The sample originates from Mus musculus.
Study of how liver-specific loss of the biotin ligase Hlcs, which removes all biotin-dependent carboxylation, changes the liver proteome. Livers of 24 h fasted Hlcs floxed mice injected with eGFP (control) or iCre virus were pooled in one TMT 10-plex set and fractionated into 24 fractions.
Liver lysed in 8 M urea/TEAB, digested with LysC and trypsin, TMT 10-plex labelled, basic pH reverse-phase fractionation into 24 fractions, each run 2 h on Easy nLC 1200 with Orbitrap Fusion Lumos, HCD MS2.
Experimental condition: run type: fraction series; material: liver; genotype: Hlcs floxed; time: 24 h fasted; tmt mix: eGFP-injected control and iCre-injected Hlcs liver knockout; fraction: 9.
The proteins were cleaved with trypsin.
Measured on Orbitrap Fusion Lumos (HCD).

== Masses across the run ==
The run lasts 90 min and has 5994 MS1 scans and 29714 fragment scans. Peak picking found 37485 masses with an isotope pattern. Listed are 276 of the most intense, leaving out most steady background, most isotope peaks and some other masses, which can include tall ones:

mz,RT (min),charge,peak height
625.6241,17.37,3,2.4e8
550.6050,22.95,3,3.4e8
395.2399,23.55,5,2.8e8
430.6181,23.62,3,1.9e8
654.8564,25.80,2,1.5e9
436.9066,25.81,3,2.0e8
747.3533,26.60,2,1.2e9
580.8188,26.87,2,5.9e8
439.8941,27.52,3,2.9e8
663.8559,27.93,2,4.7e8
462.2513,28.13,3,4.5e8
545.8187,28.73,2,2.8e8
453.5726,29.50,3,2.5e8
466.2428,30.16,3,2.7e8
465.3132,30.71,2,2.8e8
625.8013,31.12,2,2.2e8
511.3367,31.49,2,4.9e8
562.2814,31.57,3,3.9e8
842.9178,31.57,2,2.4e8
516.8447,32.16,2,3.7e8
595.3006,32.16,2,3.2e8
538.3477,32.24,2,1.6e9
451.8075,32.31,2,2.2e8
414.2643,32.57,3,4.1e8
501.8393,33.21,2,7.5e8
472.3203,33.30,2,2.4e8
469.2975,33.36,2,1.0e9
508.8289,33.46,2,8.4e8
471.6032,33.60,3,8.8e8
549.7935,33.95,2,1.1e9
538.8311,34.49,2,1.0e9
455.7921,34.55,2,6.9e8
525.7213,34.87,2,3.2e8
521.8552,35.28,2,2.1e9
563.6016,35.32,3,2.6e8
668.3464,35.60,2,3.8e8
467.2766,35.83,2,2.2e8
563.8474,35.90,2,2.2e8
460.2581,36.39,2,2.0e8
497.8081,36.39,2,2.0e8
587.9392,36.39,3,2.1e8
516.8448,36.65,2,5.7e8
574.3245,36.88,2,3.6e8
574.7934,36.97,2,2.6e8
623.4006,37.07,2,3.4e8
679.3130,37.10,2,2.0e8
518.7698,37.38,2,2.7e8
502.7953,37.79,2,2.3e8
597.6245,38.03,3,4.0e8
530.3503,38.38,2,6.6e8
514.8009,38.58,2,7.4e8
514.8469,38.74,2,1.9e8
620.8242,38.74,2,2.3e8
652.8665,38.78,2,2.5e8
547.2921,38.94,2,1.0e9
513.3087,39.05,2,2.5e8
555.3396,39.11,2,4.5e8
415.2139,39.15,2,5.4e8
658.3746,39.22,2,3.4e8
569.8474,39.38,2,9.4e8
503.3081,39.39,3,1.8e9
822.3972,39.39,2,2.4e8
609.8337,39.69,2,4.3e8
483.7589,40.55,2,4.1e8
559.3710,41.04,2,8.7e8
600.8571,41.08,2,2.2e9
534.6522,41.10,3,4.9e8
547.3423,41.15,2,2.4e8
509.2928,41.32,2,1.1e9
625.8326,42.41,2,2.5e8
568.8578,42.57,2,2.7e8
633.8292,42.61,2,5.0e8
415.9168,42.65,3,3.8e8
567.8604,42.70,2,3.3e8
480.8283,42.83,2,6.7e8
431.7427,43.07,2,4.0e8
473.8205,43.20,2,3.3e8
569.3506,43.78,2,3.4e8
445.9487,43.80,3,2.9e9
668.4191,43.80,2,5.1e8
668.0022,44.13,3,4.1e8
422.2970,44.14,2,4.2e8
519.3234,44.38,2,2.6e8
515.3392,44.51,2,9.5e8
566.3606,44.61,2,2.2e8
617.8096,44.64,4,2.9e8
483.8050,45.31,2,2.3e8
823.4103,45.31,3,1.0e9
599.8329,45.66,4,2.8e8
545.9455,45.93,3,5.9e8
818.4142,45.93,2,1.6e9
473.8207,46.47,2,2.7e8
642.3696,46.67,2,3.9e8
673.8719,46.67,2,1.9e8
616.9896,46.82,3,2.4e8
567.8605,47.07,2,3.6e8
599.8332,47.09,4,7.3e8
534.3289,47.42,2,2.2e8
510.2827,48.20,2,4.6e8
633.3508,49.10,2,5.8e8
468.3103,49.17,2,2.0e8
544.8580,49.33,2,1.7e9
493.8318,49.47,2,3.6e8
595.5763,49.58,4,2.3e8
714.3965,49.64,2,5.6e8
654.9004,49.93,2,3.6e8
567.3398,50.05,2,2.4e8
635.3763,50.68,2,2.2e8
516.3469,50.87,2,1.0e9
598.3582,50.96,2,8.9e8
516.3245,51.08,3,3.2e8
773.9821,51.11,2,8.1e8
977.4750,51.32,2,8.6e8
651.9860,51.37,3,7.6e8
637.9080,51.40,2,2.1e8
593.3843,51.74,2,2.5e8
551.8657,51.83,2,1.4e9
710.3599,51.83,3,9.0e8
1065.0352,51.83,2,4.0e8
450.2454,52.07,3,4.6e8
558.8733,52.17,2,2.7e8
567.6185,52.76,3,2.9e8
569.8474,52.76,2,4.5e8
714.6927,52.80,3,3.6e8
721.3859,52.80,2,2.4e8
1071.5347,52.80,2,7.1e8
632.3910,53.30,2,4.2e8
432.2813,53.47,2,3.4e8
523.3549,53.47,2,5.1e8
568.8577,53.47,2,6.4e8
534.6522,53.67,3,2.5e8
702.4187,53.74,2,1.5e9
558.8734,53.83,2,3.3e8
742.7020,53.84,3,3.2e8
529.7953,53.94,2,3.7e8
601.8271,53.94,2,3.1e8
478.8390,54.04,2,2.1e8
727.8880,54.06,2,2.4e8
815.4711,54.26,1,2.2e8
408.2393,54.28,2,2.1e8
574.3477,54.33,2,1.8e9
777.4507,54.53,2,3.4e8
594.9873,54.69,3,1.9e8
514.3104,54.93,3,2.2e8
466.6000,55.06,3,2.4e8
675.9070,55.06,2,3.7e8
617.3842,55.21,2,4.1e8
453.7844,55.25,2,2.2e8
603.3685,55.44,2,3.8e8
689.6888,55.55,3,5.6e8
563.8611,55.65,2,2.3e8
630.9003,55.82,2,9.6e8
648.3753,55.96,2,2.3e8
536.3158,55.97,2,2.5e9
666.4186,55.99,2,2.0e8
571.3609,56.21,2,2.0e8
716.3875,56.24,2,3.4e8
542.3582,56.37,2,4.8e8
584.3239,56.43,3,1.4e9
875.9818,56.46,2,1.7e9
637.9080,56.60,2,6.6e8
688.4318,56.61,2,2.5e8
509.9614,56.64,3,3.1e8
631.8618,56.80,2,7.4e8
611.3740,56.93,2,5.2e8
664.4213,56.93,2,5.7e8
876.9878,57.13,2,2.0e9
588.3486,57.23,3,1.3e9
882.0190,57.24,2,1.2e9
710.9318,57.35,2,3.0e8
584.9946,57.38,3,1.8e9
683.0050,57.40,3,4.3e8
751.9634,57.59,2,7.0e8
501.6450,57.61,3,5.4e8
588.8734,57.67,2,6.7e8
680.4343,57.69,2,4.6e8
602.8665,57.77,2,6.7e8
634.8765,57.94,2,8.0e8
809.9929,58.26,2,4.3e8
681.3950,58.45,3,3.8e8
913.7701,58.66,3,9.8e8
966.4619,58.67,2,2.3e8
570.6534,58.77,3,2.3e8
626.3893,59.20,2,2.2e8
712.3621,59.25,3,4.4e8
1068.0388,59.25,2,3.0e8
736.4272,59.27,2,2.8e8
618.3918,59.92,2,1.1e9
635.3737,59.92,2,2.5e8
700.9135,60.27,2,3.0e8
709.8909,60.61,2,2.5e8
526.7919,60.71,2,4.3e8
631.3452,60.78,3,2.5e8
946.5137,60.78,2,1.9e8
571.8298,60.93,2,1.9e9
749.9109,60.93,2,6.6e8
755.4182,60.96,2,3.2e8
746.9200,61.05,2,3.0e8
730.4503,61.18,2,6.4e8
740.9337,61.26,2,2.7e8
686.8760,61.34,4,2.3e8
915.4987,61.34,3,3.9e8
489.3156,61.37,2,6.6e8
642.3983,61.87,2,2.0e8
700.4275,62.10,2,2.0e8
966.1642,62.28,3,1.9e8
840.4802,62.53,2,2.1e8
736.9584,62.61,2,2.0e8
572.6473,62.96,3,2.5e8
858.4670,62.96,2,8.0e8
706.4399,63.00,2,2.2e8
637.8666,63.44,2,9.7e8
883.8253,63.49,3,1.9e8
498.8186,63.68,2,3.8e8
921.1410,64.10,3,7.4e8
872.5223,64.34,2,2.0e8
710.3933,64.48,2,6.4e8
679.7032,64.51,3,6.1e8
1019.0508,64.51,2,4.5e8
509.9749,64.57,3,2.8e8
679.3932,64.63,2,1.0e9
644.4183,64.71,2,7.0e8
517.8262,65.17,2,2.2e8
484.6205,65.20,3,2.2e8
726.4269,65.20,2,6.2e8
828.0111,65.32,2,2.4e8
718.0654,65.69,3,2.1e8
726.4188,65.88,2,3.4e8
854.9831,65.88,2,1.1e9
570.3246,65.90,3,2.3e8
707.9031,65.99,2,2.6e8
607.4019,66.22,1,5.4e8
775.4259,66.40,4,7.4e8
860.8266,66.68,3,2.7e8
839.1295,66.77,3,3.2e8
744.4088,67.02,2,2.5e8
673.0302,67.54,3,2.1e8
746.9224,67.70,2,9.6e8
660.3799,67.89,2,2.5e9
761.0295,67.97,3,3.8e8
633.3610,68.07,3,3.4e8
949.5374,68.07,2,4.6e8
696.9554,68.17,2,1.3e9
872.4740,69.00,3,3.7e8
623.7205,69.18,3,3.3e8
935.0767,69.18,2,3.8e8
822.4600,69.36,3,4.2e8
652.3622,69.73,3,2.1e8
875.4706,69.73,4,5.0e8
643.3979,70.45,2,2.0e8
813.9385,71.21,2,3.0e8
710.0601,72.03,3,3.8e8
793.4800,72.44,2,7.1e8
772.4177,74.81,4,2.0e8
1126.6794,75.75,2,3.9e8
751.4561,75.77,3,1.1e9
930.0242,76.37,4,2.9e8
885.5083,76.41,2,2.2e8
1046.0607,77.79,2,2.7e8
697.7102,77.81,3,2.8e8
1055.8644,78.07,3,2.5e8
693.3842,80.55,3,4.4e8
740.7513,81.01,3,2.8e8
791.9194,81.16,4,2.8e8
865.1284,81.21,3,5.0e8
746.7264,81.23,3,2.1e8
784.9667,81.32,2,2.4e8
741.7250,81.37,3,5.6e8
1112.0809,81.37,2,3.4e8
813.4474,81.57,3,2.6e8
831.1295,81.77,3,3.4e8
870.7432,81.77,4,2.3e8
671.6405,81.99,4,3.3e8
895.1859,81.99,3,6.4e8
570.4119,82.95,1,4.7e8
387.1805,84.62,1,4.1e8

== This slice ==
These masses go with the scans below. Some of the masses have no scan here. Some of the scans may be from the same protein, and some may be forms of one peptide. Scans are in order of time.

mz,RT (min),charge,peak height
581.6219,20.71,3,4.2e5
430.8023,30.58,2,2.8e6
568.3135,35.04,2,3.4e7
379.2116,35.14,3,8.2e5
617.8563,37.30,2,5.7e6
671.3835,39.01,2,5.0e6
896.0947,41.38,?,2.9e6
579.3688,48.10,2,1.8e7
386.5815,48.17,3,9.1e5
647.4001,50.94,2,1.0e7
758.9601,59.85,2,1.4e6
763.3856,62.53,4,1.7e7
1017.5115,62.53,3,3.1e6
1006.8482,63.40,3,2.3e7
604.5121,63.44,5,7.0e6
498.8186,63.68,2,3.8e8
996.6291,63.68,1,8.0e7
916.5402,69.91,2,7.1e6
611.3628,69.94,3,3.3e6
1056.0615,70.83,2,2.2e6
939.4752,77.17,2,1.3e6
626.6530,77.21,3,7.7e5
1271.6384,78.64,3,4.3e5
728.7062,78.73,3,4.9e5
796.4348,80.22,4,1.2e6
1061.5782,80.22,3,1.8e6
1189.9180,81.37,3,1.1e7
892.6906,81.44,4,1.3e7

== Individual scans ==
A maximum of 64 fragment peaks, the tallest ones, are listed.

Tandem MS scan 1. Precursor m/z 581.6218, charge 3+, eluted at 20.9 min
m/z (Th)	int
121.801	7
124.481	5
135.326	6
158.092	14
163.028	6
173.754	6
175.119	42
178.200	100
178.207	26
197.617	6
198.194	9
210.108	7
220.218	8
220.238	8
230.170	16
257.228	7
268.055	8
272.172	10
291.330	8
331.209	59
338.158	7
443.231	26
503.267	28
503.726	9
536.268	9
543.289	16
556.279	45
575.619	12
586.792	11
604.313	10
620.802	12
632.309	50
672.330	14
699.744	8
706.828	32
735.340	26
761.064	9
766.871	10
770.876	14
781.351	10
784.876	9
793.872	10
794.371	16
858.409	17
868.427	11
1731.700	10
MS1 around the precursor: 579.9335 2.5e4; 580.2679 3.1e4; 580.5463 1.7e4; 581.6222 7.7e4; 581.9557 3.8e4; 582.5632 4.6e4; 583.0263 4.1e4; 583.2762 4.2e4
Best match: (tmt)-GSEEPEGREPDGVR [99%]
Protein: Zinc finger protein 346 (Znf346, Q9R0B7)
Annotation:
175.12  y1
331.21  y3
543.29  y5
672.33  y6
443.23  y8 2+
556.28  y10 2+
620.80  y11 2+
503.27  b3
632.31  b4
858.41  b6
536.27  b8 2+
706.83  b11 2+
735.34  b12 2+
784.88  b13 2+
158.09  y1-NH3
868.43  y8-NH3
604.31  a4
575.62  parent-H2O 3+
230.17  cleaved tag

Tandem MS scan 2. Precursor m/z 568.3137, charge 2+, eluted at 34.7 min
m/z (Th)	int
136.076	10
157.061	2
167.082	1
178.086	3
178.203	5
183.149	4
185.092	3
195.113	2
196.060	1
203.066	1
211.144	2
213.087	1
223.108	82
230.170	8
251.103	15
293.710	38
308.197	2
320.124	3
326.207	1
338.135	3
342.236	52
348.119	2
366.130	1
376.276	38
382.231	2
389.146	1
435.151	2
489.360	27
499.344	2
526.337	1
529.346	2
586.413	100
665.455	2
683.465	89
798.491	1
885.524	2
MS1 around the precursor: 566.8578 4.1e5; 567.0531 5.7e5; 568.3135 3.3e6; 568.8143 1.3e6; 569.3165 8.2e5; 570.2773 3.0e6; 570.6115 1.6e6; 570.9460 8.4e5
Best match: SYSDPPLK(tmt) [99%]
Protein: Heterogeneous nuclear ribonucleoprotein F (Hnrnpf, Q9Z2X1)
Annotation:
376.28  y1
489.36  y2
586.41  y3
683.47  y4
342.24  y4 2+
798.49  y5
885.52  y6
251.10  b2
338.14  b3
665.46  y4-H2O
320.12  b3-H2O
435.15  b4-H2O
223.11  a2
183.15  internal PL-CO
185.09  internal DP-CO
195.11  internal PP
203.07  internal SD
211.14  internal PL
213.09  internal DP
308.20  internal PPL
348.12  internal YSD-H2O
366.13  internal YSD
136.08  immonium Y
230.17  cleaved tag

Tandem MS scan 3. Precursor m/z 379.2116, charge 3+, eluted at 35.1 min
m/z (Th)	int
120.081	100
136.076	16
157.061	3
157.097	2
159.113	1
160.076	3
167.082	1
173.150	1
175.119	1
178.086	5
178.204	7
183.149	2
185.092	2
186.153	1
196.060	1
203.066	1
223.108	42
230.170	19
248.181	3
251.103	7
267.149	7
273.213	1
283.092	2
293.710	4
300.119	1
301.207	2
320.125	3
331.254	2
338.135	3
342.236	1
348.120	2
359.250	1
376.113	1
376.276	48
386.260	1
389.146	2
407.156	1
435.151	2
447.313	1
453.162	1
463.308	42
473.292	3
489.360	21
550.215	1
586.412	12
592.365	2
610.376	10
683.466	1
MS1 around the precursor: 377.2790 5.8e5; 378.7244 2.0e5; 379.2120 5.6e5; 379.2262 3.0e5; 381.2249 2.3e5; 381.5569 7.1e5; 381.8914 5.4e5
The same neutral mass as scan 2, at another charge and at about the same time. Recurring here: scan 2's b2, b3, y1, y2, y3, y4 and y4 2+.
Best match: SYSDPPLK(tmt) [99%]
Protein: Heterogeneous nuclear ribonucleoprotein F (Hnrnpf, Q9Z2X1)
Annotation:
376.28  y1
489.36  y2
586.41  y3
293.71  y3 2+
683.47  y4
342.24  y4 2+
251.10  b2
338.14  b3
453.16  b4
550.22  b5
359.25  y1-NH3
320.13  b3-H2O
435.15  b4-H2O
223.11  a2
203.07  internal SD
300.12  internal SDP
136.08  immonium Y
230.17  cleaved tag

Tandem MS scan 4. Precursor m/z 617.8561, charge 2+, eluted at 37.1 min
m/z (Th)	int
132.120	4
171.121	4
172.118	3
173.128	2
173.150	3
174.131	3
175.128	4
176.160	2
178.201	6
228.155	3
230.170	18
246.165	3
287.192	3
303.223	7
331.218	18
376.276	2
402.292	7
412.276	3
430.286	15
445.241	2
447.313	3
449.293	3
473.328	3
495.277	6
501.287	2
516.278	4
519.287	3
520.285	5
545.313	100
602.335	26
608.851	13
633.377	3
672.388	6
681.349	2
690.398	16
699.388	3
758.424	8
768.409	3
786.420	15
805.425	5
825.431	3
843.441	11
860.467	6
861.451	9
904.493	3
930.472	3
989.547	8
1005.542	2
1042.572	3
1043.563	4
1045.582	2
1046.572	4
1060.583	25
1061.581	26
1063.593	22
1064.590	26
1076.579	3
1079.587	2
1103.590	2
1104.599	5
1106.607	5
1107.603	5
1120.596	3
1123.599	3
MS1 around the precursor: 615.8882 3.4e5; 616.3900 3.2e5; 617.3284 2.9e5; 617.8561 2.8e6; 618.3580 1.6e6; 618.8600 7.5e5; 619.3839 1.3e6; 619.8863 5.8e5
Best match: unidentified

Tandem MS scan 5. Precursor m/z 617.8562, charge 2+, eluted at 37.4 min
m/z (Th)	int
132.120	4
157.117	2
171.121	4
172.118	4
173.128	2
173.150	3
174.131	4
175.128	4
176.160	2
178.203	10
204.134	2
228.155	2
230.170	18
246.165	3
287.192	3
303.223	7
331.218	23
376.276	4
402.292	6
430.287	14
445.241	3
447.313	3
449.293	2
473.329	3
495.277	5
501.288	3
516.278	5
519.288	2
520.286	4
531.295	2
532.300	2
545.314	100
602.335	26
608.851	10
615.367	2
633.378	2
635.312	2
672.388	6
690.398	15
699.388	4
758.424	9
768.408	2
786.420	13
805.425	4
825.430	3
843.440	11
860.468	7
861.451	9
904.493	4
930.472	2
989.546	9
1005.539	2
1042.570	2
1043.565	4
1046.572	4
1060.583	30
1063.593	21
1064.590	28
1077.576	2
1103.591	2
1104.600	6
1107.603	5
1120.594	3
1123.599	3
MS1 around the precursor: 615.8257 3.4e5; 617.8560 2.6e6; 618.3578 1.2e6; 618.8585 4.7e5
Best match: unknown

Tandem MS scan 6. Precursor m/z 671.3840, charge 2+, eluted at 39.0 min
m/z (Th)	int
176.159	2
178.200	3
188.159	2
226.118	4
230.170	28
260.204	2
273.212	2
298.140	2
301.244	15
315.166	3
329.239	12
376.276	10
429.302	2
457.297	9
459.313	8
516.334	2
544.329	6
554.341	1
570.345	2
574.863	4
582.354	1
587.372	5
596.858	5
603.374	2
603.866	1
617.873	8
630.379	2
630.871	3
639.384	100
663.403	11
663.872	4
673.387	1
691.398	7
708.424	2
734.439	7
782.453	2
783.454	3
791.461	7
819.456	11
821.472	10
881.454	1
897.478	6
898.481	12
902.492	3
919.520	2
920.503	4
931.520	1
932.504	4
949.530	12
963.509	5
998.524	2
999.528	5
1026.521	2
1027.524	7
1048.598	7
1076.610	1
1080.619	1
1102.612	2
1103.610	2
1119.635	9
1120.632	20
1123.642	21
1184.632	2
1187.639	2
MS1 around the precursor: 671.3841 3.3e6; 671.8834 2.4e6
Best match: (tmt)-VQSFQM(ox)K(tmt) [99%]
Protein: Vacuolar protein sorting-associated protein 35 (Vps35, Q9EQH3)
Annotation:
376.28  y1
329.24  b1
457.30  b2
544.33  b3
691.40  b4
819.46  b5
459.31  y2-CH4SO
587.37  y3-CH4SO
734.44  y4-CH4SO
821.47  y5-CH4SO
949.53  y6-CH4SO
673.39  b4-H2O
902.49  b6-CH4SO
301.24  a1
429.30  a2
516.33  a3
663.40  a4
791.46  a5
639.38  parent-CH4SO 2+
230.17  cleaved tag

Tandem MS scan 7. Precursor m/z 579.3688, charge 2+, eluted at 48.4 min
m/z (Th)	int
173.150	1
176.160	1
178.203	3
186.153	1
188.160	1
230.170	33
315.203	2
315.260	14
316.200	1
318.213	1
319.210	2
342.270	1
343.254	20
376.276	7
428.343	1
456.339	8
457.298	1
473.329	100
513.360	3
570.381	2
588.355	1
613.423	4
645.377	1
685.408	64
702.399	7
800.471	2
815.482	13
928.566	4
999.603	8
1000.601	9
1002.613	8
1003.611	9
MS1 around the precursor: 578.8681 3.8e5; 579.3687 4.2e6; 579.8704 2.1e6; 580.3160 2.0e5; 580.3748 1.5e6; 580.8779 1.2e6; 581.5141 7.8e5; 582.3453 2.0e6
Best match: (tmt)-ILGGDPK(tmt) [99%]
Protein: WD repeat-containing protein 1 (Wdr1, O88342)
Annotation:
376.28  y1
473.33  y2
588.36  y3
645.38  y4
702.40  y5
815.48  y6
343.25  b1
456.34  b2
513.36  b3
570.38  b4
685.41  b5
315.26  a1
428.34  a2
230.17  cleaved tag

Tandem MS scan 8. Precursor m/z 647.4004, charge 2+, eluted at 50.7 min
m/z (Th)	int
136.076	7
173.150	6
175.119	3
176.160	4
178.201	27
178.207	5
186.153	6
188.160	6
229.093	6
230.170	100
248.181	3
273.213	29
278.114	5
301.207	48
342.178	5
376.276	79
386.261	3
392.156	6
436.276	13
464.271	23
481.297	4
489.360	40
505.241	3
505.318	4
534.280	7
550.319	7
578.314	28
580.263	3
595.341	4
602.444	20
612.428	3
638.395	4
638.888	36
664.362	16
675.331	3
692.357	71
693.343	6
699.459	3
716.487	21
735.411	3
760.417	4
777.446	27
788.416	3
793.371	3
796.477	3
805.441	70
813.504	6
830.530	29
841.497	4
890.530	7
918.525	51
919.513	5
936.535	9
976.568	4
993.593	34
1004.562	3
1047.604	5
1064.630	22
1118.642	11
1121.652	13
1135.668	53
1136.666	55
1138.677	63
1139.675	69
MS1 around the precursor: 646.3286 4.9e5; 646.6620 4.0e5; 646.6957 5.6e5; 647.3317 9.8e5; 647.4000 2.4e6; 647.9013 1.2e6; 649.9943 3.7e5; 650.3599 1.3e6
Best match: (tmt)-AYNNLIK(tmt) [99%]
Protein: Carnitine O-acetyltransferase (Crat, P47934)
Annotation:
376.28  y1
489.36  y2
602.44  y3
716.49  y4
830.53  y5
993.59  y6
301.21  b1
464.27  b2
578.31  b3
692.36  b4
805.44  b5
918.53  b6
699.46  y4-NH3
813.50  y5-NH3
976.57  y6-NH3
675.33  b4-NH3
788.42  b5-NH3
273.21  a1
436.28  a2
550.32  a3
664.36  a4
777.45  a5
890.53  a6
638.40  parent-H2O 2+
638.89  parent-NH3 2+
229.09  internal NN
278.11  internal YN
342.18  internal NNL
392.16  internal YNN
505.24  internal YNNL
136.08  immonium Y
230.17  cleaved tag

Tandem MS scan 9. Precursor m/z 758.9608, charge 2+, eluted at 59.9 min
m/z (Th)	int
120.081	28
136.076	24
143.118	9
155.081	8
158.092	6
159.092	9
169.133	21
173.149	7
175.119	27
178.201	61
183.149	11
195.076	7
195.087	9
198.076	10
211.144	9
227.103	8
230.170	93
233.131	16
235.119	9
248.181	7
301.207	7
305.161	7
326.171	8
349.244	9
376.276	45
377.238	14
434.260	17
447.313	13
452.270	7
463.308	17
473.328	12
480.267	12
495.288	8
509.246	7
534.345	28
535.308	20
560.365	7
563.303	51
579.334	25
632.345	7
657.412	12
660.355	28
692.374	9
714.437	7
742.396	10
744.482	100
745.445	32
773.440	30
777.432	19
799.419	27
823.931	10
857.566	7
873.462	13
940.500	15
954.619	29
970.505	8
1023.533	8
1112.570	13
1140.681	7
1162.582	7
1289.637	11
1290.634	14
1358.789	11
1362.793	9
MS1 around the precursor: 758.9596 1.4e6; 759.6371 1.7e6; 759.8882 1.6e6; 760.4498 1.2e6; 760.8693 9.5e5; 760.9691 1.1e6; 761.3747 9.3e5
Best match: (tmt)-FGEPIPISK(tmt)A [99%]
Protein: Fumarylacetoacetase (Fah, P35505)
Annotation:
447.31  y2
534.35  y3
744.48  y5
857.57  y6
954.62  y7
1140.68  y9
377.24  b1
434.26  b2
563.30  b3
660.36  b4
773.44  b5
714.44  b9 2+
349.24  a1
535.31  a3
745.45  a5
120.08  immonium F
230.17  cleaved tag

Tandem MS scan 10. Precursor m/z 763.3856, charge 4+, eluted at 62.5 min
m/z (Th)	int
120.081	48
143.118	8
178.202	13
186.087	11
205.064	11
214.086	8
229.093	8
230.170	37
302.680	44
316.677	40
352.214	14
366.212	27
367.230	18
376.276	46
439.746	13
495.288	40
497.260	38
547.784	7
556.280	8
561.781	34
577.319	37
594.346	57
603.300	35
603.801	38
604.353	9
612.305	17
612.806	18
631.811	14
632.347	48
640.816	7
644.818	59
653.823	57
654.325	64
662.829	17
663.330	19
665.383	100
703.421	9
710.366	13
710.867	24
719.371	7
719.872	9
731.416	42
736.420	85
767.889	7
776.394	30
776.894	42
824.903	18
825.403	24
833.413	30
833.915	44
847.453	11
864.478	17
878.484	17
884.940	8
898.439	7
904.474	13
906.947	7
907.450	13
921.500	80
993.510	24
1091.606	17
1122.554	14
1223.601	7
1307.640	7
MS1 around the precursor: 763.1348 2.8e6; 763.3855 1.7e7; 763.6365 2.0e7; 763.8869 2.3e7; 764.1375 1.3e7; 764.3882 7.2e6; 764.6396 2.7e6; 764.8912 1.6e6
Best match: (tmt)-HQHVFDETTLNNFM(ox)GLGQAAW(diox)K(tmt) [90%]
Protein: Fumarylacetoacetase (Fah, P35505)
Annotation:
376.28  y1
594.35  y2
665.38  y3
736.42  y4
864.48  y5
921.50  y6
1091.61  y8
367.23  b1
495.29  b2
632.35  b3
316.68  b3 2+
731.42  b4
366.21  b4 2+
878.48  b5
439.75  b5 2+
993.51  b6
497.26  b6 2+
1122.55  b7
561.78  b7 2+
1223.60  b8
612.31  b8 2+
662.83  b9 2+
719.37  b10 2+
776.39  b11 2+
833.41  b12 2+
906.95  b13 2+
577.32  y2-NH3
847.45  y5-NH3
904.47  y6-NH3
603.30  b8-H2O 2+
653.82  b9-H2O 2+
710.37  b10-H2O 2+
824.90  b12-NH3 2+
898.44  b13-NH3 2+
604.35  a3
703.42  a4
186.09  internal GQ
205.06  internal M(ox)G
229.09  internal NN
120.08  immonium F
230.17  cleaved tag
603.80  b8-H2O 2+ isotope
612.81  b8 2+ isotope
654.33  b9-H2O 2+ isotope
663.33  b9 2+ isotope
719.87  b10 2+ isotope
776.89  b11 2+ isotope
825.40  b12-NH3 2+ isotope
833.92  b12 2+ isotope
907.45  b13 2+ isotope

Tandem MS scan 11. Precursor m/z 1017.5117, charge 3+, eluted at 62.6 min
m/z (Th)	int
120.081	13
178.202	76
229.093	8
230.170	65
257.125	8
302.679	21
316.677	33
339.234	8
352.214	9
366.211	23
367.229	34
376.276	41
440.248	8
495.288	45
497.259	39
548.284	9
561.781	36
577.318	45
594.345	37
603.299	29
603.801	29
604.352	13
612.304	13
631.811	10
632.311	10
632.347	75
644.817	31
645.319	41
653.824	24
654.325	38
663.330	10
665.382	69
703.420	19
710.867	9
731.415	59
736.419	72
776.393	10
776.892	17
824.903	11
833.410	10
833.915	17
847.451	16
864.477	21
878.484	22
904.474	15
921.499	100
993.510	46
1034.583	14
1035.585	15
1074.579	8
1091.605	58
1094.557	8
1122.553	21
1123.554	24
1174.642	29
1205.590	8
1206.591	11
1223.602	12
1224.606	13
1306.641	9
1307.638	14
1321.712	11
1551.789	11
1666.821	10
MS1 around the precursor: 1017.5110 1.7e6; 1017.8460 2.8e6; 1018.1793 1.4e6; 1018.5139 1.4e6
Same neutral mass as scan 10, in a different charge state and at about the same time. The peaks in common include scan 10's b12 2+, y1, y2, y3, y4, y5, y6 and y8.
Best match: (tmt)-HQHVFDETTLNNFM(ox)GLGQAAW(diox)K(tmt) [90%]
Protein: Fumarylacetoacetase (Fah, P35505)
Annotation:
376.28  y1
594.35  y2
665.38  y3
736.42  y4
864.48  y5
921.50  y6
1034.58  y7
1091.61  y8
367.23  b1
495.29  b2
632.35  b3
316.68  b3 2+
731.42  b4
366.21  b4 2+
878.48  b5
993.51  b6
497.26  b6 2+
1122.55  b7
561.78  b7 2+
1223.60  b8
612.30  b8 2+
1551.79  b11
776.39  b11 2+
833.41  b12 2+
577.32  y2-NH3
847.45  y5-NH3
904.47  y6-NH3
1074.58  y8-NH3
1174.64  y9-CH4SO
1321.71  y10-CH4SO
1205.59  b8-H2O
603.30  b8-H2O 2+
1306.64  b9-H2O
653.82  b9-H2O 2+
824.90  b12-NH3 2+
339.23  a1
604.35  a3
703.42  a4
1094.56  a7
229.09  internal NN
257.13  internal GQA
120.08  immonium F
230.17  cleaved tag
603.80  b8-H2O 2+ isotope
654.33  b9-H2O 2+ isotope
776.89  b11 2+ isotope
833.92  b12 2+ isotope
1035.59  y7 isotope
1123.55  b7 isotope
1206.59  b8-H2O isotope
1224.61  b8 isotope
1307.64  b9-H2O isotope

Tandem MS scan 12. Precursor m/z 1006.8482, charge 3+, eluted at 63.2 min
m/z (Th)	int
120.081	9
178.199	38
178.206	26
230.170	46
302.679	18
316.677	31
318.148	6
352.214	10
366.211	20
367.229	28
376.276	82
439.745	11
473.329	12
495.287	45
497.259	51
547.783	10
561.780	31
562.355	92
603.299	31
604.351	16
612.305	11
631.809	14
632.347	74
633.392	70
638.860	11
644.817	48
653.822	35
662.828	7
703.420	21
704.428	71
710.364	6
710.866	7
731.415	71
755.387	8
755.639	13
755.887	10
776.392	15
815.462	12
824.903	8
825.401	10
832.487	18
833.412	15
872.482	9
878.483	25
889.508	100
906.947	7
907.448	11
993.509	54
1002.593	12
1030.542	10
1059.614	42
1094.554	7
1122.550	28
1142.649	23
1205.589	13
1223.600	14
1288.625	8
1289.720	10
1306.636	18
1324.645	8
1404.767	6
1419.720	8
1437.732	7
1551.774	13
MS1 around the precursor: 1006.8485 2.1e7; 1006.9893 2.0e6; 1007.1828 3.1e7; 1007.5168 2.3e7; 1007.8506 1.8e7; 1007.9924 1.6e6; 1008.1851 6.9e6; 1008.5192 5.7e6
Relative to scan 11, this peptide measures about 31.99 Da lighter. The peaks in common include that scan's b7, b7 2+, b8, b8 2+, b11, b11 2+, b12 2+ and y1. Shifted by that mass: scan 11's y2 to 562.36, y3 to 633.39, y4 to 704.43, y5 to 832.49, y6 to 889.51.
Best match: (tmt)-HQHVFDETTLNNFM(ox)GLGQAAWK(tmt) [99%]
Protein: Fumarylacetoacetase (Fah, P35505)
Annotation:
376.28  y1
562.36  y2
633.39  y3
704.43  y4
832.49  y5
889.51  y6
1002.59  y7
1059.61  y8
367.23  b1
495.29  b2
632.35  b3
316.68  b3 2+
731.42  b4
366.21  b4 2+
878.48  b5
439.75  b5 2+
993.51  b6
497.26  b6 2+
1122.55  b7
561.78  b7 2+
1223.60  b8
612.31  b8 2+
1324.65  b9
662.83  b9 2+
1437.73  b10
1551.77  b11
776.39  b11 2+
833.41  b12 2+
906.95  b13 2+
815.46  y5-NH3
872.48  y6-NH3
1142.65  y9-CH4SO
1289.72  y10-CH4SO
1205.59  b8-H2O
603.30  b8-H2O 2+
1306.64  b9-H2O
653.82  b9-H2O 2+
1419.72  b10-H2O
710.36  b10-H2O 2+
824.90  b12-NH3 2+
604.35  a3
703.42  a4
1094.55  a7
318.15  internal M(ox)GL
120.08  immonium F
230.17  cleaved tag
710.87  b10-H2O 2+ isotope
825.40  b12-NH3 2+ isotope
907.45  b13 2+ isotope

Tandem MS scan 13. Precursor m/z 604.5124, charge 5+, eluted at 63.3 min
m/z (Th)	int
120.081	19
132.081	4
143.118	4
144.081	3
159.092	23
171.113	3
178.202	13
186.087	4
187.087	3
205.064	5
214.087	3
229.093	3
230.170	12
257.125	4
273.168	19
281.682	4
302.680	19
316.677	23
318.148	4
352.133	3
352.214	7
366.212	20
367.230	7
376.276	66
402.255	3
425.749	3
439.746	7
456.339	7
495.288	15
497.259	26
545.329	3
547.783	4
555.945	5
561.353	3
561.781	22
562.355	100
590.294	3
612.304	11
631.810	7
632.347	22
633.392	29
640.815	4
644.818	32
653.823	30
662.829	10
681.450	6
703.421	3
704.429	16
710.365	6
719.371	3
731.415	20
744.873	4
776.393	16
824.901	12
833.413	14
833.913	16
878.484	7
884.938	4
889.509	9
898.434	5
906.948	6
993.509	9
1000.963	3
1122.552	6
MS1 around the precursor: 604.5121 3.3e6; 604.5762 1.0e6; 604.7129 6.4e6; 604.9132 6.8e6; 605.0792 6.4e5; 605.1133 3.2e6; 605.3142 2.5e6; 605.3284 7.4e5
Same neutral mass as scan 12, in a different charge state and at about the same time. Recurring here: scan 12's b11 2+, b12 2+, b13 2+, y1, y2, y3, y4 and y6.
Best match: (tmt)-HQHVFDETTLNNFM(ox)GLGQAAWK(tmt) [99%]
Protein: Fumarylacetoacetase (Fah, P35505)
Annotation:
376.28  y1
562.36  y2
281.68  y2 2+
633.39  y3
704.43  y4
889.51  y6
367.23  b1
495.29  b2
632.35  b3
316.68  b3 2+
731.42  b4
366.21  b4 2+
878.48  b5
439.75  b5 2+
993.51  b6
497.26  b6 2+
1122.55  b7
561.78  b7 2+
612.30  b8 2+
662.83  b9 2+
719.37  b10 2+
776.39  b11 2+
833.41  b12 2+
555.95  b12 3+
906.95  b13 2+
545.33  y2-NH3
273.17  y2-NH3 2+
653.82  b9-H2O 2+
710.37  b10-H2O 2+
824.90  b12-NH3 2+
898.43  b13-NH3 2+
703.42  a4
143.12  internal GL-CO
171.11  internal GL
186.09  internal GQ
205.06  internal M(ox)G
229.09  internal NN
257.13  internal GQA
318.15  internal M(ox)GL
352.13  internal FM(ox)G
120.08  immonium F
159.09  immonium W
230.17  cleaved tag
833.91  b12 2+ isotope

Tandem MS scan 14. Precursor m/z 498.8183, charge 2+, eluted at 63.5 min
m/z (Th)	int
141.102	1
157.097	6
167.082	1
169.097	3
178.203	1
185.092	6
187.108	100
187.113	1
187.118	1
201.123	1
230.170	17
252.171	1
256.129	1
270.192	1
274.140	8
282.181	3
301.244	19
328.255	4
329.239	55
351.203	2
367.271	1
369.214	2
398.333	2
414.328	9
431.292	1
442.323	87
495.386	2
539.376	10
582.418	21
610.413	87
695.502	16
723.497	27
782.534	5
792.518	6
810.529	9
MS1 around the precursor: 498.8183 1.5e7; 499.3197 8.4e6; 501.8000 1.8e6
Best match: (tmt)-VLPALSPA [99%]
Protein: Fumarylacetoacetase (Fah, P35505)
Annotation:
187.11  y2
274.14  y3
329.24  b1
442.32  b2
539.38  b3
610.41  b4
723.50  b5
810.53  b6
169.10  y2-H2O
256.13  y3-H2O
369.21  y4-H2O
792.52  b6-H2O
301.24  a1
414.33  a2
582.42  a4
695.50  a5
782.53  a6
157.10  internal SP-CO
167.08  internal SP-H2O
185.09  internal SP
201.12  internal LS
282.18  internal LPA
230.17  cleaved tag

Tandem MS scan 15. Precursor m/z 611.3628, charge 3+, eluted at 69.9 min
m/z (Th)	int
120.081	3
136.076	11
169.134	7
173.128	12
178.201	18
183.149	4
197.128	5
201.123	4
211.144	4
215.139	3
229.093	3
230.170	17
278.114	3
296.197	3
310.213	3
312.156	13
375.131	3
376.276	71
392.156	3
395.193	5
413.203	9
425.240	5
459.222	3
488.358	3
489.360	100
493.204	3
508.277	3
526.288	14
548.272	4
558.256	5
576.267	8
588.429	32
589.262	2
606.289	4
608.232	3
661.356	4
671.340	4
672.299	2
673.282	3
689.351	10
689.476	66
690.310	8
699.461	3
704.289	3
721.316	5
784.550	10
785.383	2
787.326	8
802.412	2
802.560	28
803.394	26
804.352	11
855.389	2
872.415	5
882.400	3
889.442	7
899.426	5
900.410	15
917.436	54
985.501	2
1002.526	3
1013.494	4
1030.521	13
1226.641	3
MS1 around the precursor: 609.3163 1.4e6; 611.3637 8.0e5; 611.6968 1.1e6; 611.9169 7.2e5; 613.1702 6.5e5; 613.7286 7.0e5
Best match: IPVDTYNNILTVLK(tmt) [98%]
Protein: Vacuolar protein sorting-associated protein 35 (Vps35, Q9EQH3)
Annotation:
376.28  y1
489.36  y2
588.43  y3
689.48  y4
802.56  y5
211.14  b2
310.21  b3
425.24  b4
526.29  b5
689.35  b6
803.39  b7
917.44  b8
1030.52  b9
784.55  y5-H2O
508.28  b5-H2O
671.34  b6-H2O
785.38  b7-H2O
899.43  b8-H2O
900.41  b8-NH3
1013.49  b9-NH3
1226.64  b11-H2O
183.15  a2
661.36  a6
889.44  a8
1002.53  a9
169.13  internal PV-CO
173.13  internal TV-CO
197.13  internal PV
201.12  internal TV
215.14  internal LT
229.09  internal NN
278.11  internal YN
312.16  internal PVD
392.16  internal YNN
413.20  internal PVDT
493.20  internal TYNN
576.27  internal PVDTY
690.31  internal PVDTYN
136.08  immonium Y
230.17  cleaved tag

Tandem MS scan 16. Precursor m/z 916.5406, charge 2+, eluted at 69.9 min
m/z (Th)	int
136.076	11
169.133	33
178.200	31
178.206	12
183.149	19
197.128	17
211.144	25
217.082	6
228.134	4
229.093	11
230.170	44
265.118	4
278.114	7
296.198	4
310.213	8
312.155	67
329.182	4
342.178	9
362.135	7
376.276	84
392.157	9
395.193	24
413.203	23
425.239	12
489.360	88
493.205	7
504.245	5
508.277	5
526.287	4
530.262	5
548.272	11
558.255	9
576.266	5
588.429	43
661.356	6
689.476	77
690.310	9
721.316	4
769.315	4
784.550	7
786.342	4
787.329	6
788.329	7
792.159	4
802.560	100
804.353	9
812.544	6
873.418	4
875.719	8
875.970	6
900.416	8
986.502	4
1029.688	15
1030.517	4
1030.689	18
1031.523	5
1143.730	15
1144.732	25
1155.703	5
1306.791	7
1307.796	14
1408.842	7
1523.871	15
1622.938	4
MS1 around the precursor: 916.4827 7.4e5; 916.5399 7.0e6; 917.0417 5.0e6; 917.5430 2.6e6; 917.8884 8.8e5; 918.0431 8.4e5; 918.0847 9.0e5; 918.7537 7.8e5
Same neutral mass as scan 15, in a different charge state and at about the same time. Recurring here: scan 15's b4, b5, b9, y1, y2, y3, y4 and y5.
Best match: IPVDTYNNILTVLK(tmt) [99%]
Protein: Vacuolar protein sorting-associated protein 35 (Vps35, Q9EQH3)
Annotation:
376.28  y1
489.36  y2
588.43  y3
689.48  y4
802.56  y5
1029.69  y7
1143.73  y8
1306.79  y9
211.14  b2
310.21  b3
425.24  b4
526.29  b5
1030.52  b9
784.55  y5-H2O
508.28  b5-H2O
900.42  b8-NH3
183.15  a2
169.13  internal PV-CO
197.13  internal PV
217.08  internal DT
228.13  internal NI
229.09  internal NN
265.12  internal TY
278.11  internal YN
312.16  internal PVD
342.18  internal NNI
392.16  internal YNN
413.20  internal PVDT
493.21  internal TYNN
576.27  internal PVDTY
690.31  internal PVDTYN
136.08  immonium Y
230.17  cleaved tag
1030.69  y7 isotope
1031.52  b9 isotope

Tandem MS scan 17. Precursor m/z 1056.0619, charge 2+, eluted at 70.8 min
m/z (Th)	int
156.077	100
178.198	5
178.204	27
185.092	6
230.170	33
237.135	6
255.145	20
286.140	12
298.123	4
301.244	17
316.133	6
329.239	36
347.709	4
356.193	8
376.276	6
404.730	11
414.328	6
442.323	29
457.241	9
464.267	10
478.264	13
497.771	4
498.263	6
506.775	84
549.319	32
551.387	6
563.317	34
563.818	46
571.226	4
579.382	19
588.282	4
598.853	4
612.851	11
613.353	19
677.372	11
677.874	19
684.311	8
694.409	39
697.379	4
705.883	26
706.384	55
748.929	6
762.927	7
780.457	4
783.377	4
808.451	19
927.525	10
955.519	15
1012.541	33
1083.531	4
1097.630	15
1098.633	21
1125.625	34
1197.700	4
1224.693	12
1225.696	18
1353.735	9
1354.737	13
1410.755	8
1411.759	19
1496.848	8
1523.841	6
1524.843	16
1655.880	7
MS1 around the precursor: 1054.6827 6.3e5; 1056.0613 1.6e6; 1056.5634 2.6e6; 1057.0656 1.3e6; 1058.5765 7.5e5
Best match: (tmt)-VIHDNFGIVEGLMTTVH [99%]
Protein: Glyceraldehyde-3-phosphate dehydrogenase (Gapdh, P16858)
Annotation:
156.08  y1
255.15  y2
356.19  y3
457.24  y4
588.28  y5
329.24  b1
442.32  b2
579.38  b3
694.41  b4
808.45  b5
955.52  b6
1012.54  b7
1125.63  b8
563.32  b8 2+
1224.69  b9
612.85  b9 2+
1353.74  b10
677.37  b10 2+
1410.76  b11
705.88  b11 2+
1523.84  b12
237.14  y2-H2O
301.24  a1
414.33  a2
551.39  a3
780.46  a5
927.53  a6
1097.63  a8
286.14  internal VEG
230.17  cleaved tag
563.82  b8 2+ isotope
1098.63  a8 isotope
1225.70  b9 isotope
1354.74  b10 isotope

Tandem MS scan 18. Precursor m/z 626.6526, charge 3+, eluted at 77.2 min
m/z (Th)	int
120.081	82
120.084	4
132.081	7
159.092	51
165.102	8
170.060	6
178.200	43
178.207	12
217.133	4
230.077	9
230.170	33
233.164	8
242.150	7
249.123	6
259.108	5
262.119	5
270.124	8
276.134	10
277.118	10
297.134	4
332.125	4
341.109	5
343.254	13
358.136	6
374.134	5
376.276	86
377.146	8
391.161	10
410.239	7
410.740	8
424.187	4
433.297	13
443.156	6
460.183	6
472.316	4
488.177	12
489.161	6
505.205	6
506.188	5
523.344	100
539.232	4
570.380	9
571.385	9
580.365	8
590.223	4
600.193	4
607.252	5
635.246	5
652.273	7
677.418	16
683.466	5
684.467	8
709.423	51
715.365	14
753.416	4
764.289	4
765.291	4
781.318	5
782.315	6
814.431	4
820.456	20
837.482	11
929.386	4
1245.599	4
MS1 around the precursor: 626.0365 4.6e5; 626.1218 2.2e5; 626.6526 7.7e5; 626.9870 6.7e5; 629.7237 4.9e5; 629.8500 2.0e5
Best match: FQDNFEFIQWFK(tmt) [99%]
Protein: Microtubule-associated protein RP/EB family member 3 (Mapre3, Q6PER3)
Annotation:
376.28  y1
523.34  y2
709.42  y3
837.48  y4
276.13  b2
391.16  b3
505.21  b4
652.27  b5
781.32  b6
820.46  y4-NH3
259.11  b2-NH3
374.13  b3-NH3
488.18  b4-NH3
635.25  b5-NH3
764.29  b6-NH3
230.08  internal DN
242.15  internal IQ
249.12  internal FE-CO
262.12  internal NF
277.12  internal FE
358.14  internal QDN
377.15  internal DNF
424.19  internal FEF
506.19  internal DNFE
120.08  immonium F
159.09  immonium W
230.17  cleaved tag

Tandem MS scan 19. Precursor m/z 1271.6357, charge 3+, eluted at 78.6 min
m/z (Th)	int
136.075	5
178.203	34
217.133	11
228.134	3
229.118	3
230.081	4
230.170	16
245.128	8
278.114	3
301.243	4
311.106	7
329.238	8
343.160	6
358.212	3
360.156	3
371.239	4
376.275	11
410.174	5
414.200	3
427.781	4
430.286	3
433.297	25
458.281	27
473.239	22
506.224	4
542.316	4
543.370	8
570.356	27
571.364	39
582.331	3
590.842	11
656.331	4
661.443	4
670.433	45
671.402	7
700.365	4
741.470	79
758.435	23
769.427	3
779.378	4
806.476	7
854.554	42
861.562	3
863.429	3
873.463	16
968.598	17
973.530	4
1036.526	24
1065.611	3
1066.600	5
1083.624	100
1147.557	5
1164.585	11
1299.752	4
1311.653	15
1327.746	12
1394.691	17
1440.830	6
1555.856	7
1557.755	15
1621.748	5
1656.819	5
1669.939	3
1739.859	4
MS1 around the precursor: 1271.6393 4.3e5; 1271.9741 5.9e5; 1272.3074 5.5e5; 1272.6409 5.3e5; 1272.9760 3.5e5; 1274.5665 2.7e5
Best match: (tmt)-VEIVAINDPFIDLNYM(ox)VYM(ox)FQYDSTHGK(tmt) [99%]
Protein: Glyceraldehyde-3-phosphate dehydrogenase (Gapdh, P16858)
Annotation:
376.28  y1
433.30  y2
570.36  y3
671.40  y4
758.44  y5
873.46  y6
1036.53  y7
1164.59  y8
1311.65  y9
656.33  y9 2+
1621.75  y11
329.24  b1
458.28  b2
571.36  b3
670.43  b4
741.47  b5
854.55  b6
968.60  b7
1083.62  b8
1327.75  b10
1440.83  b11
1555.86  b12
1147.56  y8-NH3
1394.69  y10-CH4SO
1557.76  y11-CH4SO
1656.82  y12-CH4SO
1065.61  b8-H2O
1066.60  b8-NH3
301.24  a1
430.29  a2
543.37  a3
1299.75  a10
217.13  internal PF-CO
228.13  internal IN
229.12  internal ID
245.13  internal PF
278.11  internal NY
311.11  internal YM(ox)
343.16  internal IND
358.21  internal PFI
360.16  internal DPF
410.17  internal YM(ox)V
414.20  internal AIND
473.24  internal DPFI
506.22  internal DLNY
700.37  internal PFIDLN
136.08  immonium Y
230.17  cleaved tag

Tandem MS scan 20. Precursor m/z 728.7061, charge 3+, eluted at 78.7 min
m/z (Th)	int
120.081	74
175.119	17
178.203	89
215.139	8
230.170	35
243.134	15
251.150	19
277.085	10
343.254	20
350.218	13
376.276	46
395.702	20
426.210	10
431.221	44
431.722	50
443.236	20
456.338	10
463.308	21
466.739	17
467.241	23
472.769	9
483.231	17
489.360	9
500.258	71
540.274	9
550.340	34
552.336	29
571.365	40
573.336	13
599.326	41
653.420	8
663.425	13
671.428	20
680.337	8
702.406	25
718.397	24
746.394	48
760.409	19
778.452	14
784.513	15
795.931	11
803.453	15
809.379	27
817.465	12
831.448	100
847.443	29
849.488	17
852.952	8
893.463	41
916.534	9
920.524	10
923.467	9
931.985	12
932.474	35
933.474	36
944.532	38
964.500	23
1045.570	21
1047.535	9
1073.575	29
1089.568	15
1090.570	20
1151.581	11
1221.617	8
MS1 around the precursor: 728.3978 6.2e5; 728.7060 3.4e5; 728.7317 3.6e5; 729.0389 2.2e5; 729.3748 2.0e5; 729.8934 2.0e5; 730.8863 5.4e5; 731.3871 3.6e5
Best match: (tmt)-LLDMELEM(ox)AFFVGPGNR [99%]
Protein: Fumarylacetoacetase (Fah, P35505)
Annotation:
175.12  y1
443.24  y4
500.26  y5
599.33  y6
746.39  y7
893.46  y8
964.50  y9
343.25  b1
456.34  b2
571.37  b3
702.41  b4
831.45  b5
944.53  b6
1073.58  b7
426.21  y4-NH3
483.23  y5-NH3
1047.54  y10-CH4SO
803.45  a5
916.53  a6
120.08  immonium F
230.17  cleaved tag

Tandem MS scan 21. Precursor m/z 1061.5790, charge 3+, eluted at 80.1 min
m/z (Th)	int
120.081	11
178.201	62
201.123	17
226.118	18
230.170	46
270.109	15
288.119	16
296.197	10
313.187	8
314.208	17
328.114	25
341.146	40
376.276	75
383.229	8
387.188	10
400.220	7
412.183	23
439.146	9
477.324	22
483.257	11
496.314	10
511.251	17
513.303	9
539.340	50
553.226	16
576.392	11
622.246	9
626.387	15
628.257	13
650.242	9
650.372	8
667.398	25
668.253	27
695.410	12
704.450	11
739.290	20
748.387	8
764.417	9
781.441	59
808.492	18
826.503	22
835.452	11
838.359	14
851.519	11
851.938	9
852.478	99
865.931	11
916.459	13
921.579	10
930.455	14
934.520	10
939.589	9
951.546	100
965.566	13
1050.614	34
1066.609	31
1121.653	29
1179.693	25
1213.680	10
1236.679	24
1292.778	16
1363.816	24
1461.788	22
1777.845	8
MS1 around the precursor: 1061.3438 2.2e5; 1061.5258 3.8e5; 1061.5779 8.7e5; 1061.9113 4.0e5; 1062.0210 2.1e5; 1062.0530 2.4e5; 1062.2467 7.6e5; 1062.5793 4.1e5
Best match: TVLLSLQALLAAAEPDDPQDAVVANQYK(tmt) [99%]
Protein: Ubiquitin-conjugating enzyme E2 K (Ube2k, P61087)
Annotation:
376.28  y1
539.34  y2
667.40  y3
781.44  y4
852.48  y5
951.55  y6
1050.61  y7
1121.65  y8
1236.68  y9
1461.79  y11
201.12  b2
314.21  b3
826.50  b8
939.59  b9
650.37  y3-NH3
764.42  y4-NH3
835.45  y5-NH3
934.52  y6-NH3
296.20  b3-H2O
496.31  b5-H2O
808.49  b8-H2O
921.58  b9-H2O
226.12  internal PQ
313.19  internal LQA
328.11  internal PDD
341.15  internal DPQ
400.22  internal SLQA
412.18  internal PQDA
511.25  internal PQDAV
553.23  internal PDDPQ
668.25  internal PDDPQD
230.17  cleaved tag

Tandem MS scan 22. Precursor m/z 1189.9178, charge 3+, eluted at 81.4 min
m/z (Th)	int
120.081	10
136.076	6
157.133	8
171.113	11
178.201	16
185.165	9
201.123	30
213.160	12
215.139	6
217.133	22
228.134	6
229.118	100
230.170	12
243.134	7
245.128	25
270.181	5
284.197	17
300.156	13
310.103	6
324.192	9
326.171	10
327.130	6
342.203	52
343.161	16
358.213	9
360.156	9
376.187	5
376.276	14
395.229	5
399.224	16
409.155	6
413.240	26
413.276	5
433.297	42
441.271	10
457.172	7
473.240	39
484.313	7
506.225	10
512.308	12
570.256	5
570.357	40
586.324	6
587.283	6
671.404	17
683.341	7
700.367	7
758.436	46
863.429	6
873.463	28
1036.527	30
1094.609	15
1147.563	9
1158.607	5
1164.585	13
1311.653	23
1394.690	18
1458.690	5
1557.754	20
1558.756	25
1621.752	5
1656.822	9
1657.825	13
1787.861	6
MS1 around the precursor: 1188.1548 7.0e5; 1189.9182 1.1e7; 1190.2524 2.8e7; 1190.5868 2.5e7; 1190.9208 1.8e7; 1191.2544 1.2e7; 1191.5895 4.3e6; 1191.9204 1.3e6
Relative to scan 19, the neutral mass is about 245.15 Da lighter. Shared peaks include scan 19's y3, y4, y5, y6, y7, y8, y9 and y11.
Best match: VEIVAINDPFIDLNYMVYM(ox)FQYDSTHGK(tmt) [98%]
Protein: Glyceraldehyde-3-phosphate dehydrogenase (Gapdh, P16858)
Annotation:
376.28  y1
433.30  y2
570.36  y3
671.40  y4
758.44  y5
873.46  y6
1036.53  y7
1164.59  y8
1311.65  y9
1458.69  y10
1621.75  y11
229.12  b2
342.20  b3
441.27  b4
512.31  b5
1147.56  y8-NH3
1394.69  y10-CH4SO
1557.75  y11-CH4SO
1656.82  y12-CH4SO
1787.86  y13-CH4SO
324.19  b3-H2O
201.12  a2
413.28  a4
484.31  a5
171.11  internal VA
185.17  internal IV-CO
213.16  internal IV
215.14  internal EI-CO
217.13  internal PF-CO
228.13  internal IN
243.13  internal EI
245.13  internal PF
284.20  internal IVA
327.13  internal NDP
343.16  internal IND
358.21  internal PFI
360.16  internal DPF
376.19  internal FID
409.16  internal NYM
413.24  internal EIVA
473.24  internal DPFI
506.23  internal DLNY
586.32  internal PFIDL
700.37  internal PFIDLN
120.08  immonium F
136.08  immonium Y
230.17  cleaved tag
1558.76  y11-CH4SO isotope
1657.83  y12-CH4SO isotope

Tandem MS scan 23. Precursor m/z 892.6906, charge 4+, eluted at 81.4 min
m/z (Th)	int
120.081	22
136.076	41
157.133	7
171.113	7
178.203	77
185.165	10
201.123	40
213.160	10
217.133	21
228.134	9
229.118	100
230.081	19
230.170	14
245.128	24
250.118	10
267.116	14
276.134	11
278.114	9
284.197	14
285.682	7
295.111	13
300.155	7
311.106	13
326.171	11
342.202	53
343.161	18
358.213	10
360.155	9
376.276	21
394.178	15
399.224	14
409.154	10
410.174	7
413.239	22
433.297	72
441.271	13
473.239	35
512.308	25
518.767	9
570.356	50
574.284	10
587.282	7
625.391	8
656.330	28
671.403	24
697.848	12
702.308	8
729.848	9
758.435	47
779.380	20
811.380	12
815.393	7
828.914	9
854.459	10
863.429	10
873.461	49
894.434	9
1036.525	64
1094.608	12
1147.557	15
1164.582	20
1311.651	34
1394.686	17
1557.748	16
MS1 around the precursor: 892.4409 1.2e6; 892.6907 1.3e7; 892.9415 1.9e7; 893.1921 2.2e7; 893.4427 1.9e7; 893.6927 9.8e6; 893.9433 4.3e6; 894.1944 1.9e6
The same neutral mass as scan 22, in a different charge state and at about the same time. Recurring here: scan 22's y2, y3, y4, y5, y6, y7, y8 and y9.
Best match: VEIVAINDPFIDLNYMVYM(ox)FQYDSTHGK(tmt) [98%]
Protein: Glyceraldehyde-3-phosphate dehydrogenase (Gapdh, P16858)
Annotation:
376.28  y1
433.30  y2
570.36  y3
285.68  y3 2+
671.40  y4
758.44  y5
873.46  y6
1036.53  y7
518.77  y7 2+
1164.58  y8
1311.65  y9
656.33  y9 2+
729.85  y10 2+
811.38  y11 2+
574.28  y12 3+
229.12  b2
342.20  b3
441.27  b4
512.31  b5
625.39  b6
854.46  b8
1147.56  y8-NH3
1394.69  y10-CH4SO
697.85  y10-CH4SO 2+
1557.75  y11-CH4SO
779.38  y11-CH4SO 2+
201.12  a2
171.11  internal VA
185.17  internal IV-CO
213.16  internal IV
217.13  internal PF-CO
228.13  internal IN
245.13  internal PF
250.12  internal NY-CO
267.12  internal YM-CO
276.13  internal FQ
278.11  internal NY
284.20  internal IVA
295.11  internal YM
311.11  internal YM(ox)
343.16  internal IND
358.21  internal PFI
360.16  internal DPF
394.18  internal YMV
409.15  internal NYM
410.17  internal VYM(ox)
413.24  internal EIVA
473.24  internal DPFI
120.08  immonium F
136.08  immonium Y
230.17  cleaved tag

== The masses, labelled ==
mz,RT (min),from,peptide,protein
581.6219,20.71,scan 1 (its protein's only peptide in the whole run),(tmt)-GSEEPEGREPDGVR,Znf346 (rests on one peptide)
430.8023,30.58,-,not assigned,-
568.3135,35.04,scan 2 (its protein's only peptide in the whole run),SYSDPPLK(tmt),Hnrnpf (rests on one peptide)
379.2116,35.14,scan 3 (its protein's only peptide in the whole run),SYSDPPLK(tmt),Hnrnpf (rests on one peptide)
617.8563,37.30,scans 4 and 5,not assigned,-
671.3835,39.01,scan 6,(tmt)-VQSFQM(ox)K(tmt),Vps35
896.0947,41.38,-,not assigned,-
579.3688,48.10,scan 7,(tmt)-ILGGDPK(tmt),Wdr1
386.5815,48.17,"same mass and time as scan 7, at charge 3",(tmt)-ILGGDPK(tmt),Wdr1
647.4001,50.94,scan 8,(tmt)-AYNNLIK(tmt),Crat
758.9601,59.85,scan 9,(tmt)-FGEPIPISK(tmt)A,Fah
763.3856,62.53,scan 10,(tmt)-HQHVFDETTLNNFM(ox)GLGQAAW(diox)K(tmt),Fah
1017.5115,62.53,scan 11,(tmt)-HQHVFDETTLNNFM(ox)GLGQAAW(diox)K(tmt),Fah
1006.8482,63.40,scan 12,(tmt)-HQHVFDETTLNNFM(ox)GLGQAAWK(tmt),Fah
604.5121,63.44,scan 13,(tmt)-HQHVFDETTLNNFM(ox)GLGQAAWK(tmt),Fah
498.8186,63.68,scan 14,(tmt)-VLPALSPA,Fah
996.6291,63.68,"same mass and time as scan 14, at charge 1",(tmt)-VLPALSPA,Fah
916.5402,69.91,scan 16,IPVDTYNNILTVLK(tmt),Vps35
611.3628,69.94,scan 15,IPVDTYNNILTVLK(tmt),Vps35
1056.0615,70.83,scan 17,(tmt)-VIHDNFGIVEGLMTTVH,Gapdh
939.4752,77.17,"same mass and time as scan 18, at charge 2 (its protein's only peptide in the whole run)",FQDNFEFIQWFK(tmt),Mapre3 (rests on one peptide)
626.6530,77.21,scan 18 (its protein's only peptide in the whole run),FQDNFEFIQWFK(tmt),Mapre3 (rests on one peptide)
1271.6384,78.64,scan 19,(tmt)-VEIVAINDPFIDLNYM(ox)VYM(ox)FQYDSTHGK(tmt),Gapdh
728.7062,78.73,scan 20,(tmt)-LLDMELEM(ox)AFFVGPGNR,Fah
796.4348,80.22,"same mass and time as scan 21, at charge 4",TVLLSLQALLAAAEPDDPQDAVVANQYK(tmt),Ube2k
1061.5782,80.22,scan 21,TVLLSLQALLAAAEPDDPQDAVVANQYK(tmt),Ube2k
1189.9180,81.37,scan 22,VEIVAINDPFIDLNYMVYM(ox)FQYDSTHGK(tmt),Gapdh
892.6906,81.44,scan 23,VEIVAINDPFIDLNYMVYM(ox)FQYDSTHGK(tmt),Gapdh

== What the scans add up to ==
- Scans 6, 15 and 16: 2 peptides of Vacuolar protein sorting-associated protein 35 (Vps35, Q9EQH3). These scans cover residues 25-31 and 404-417 of its 796 residues.
- Scans 9, 10, 11, 12, 13, 14 and 20: 4 peptides of Fumarylacetoacetase (Fah, P35505). These scans cover residues 58-79, 195-221 and 412-419 of its 419 residues.
- Scans 17, 19, 22 and 23: 2 peptides of Glyceraldehyde-3-phosphate dehydrogenase (Gapdh, P16858). These scans cover residues 26-53 and 161-177 of its 333 residues.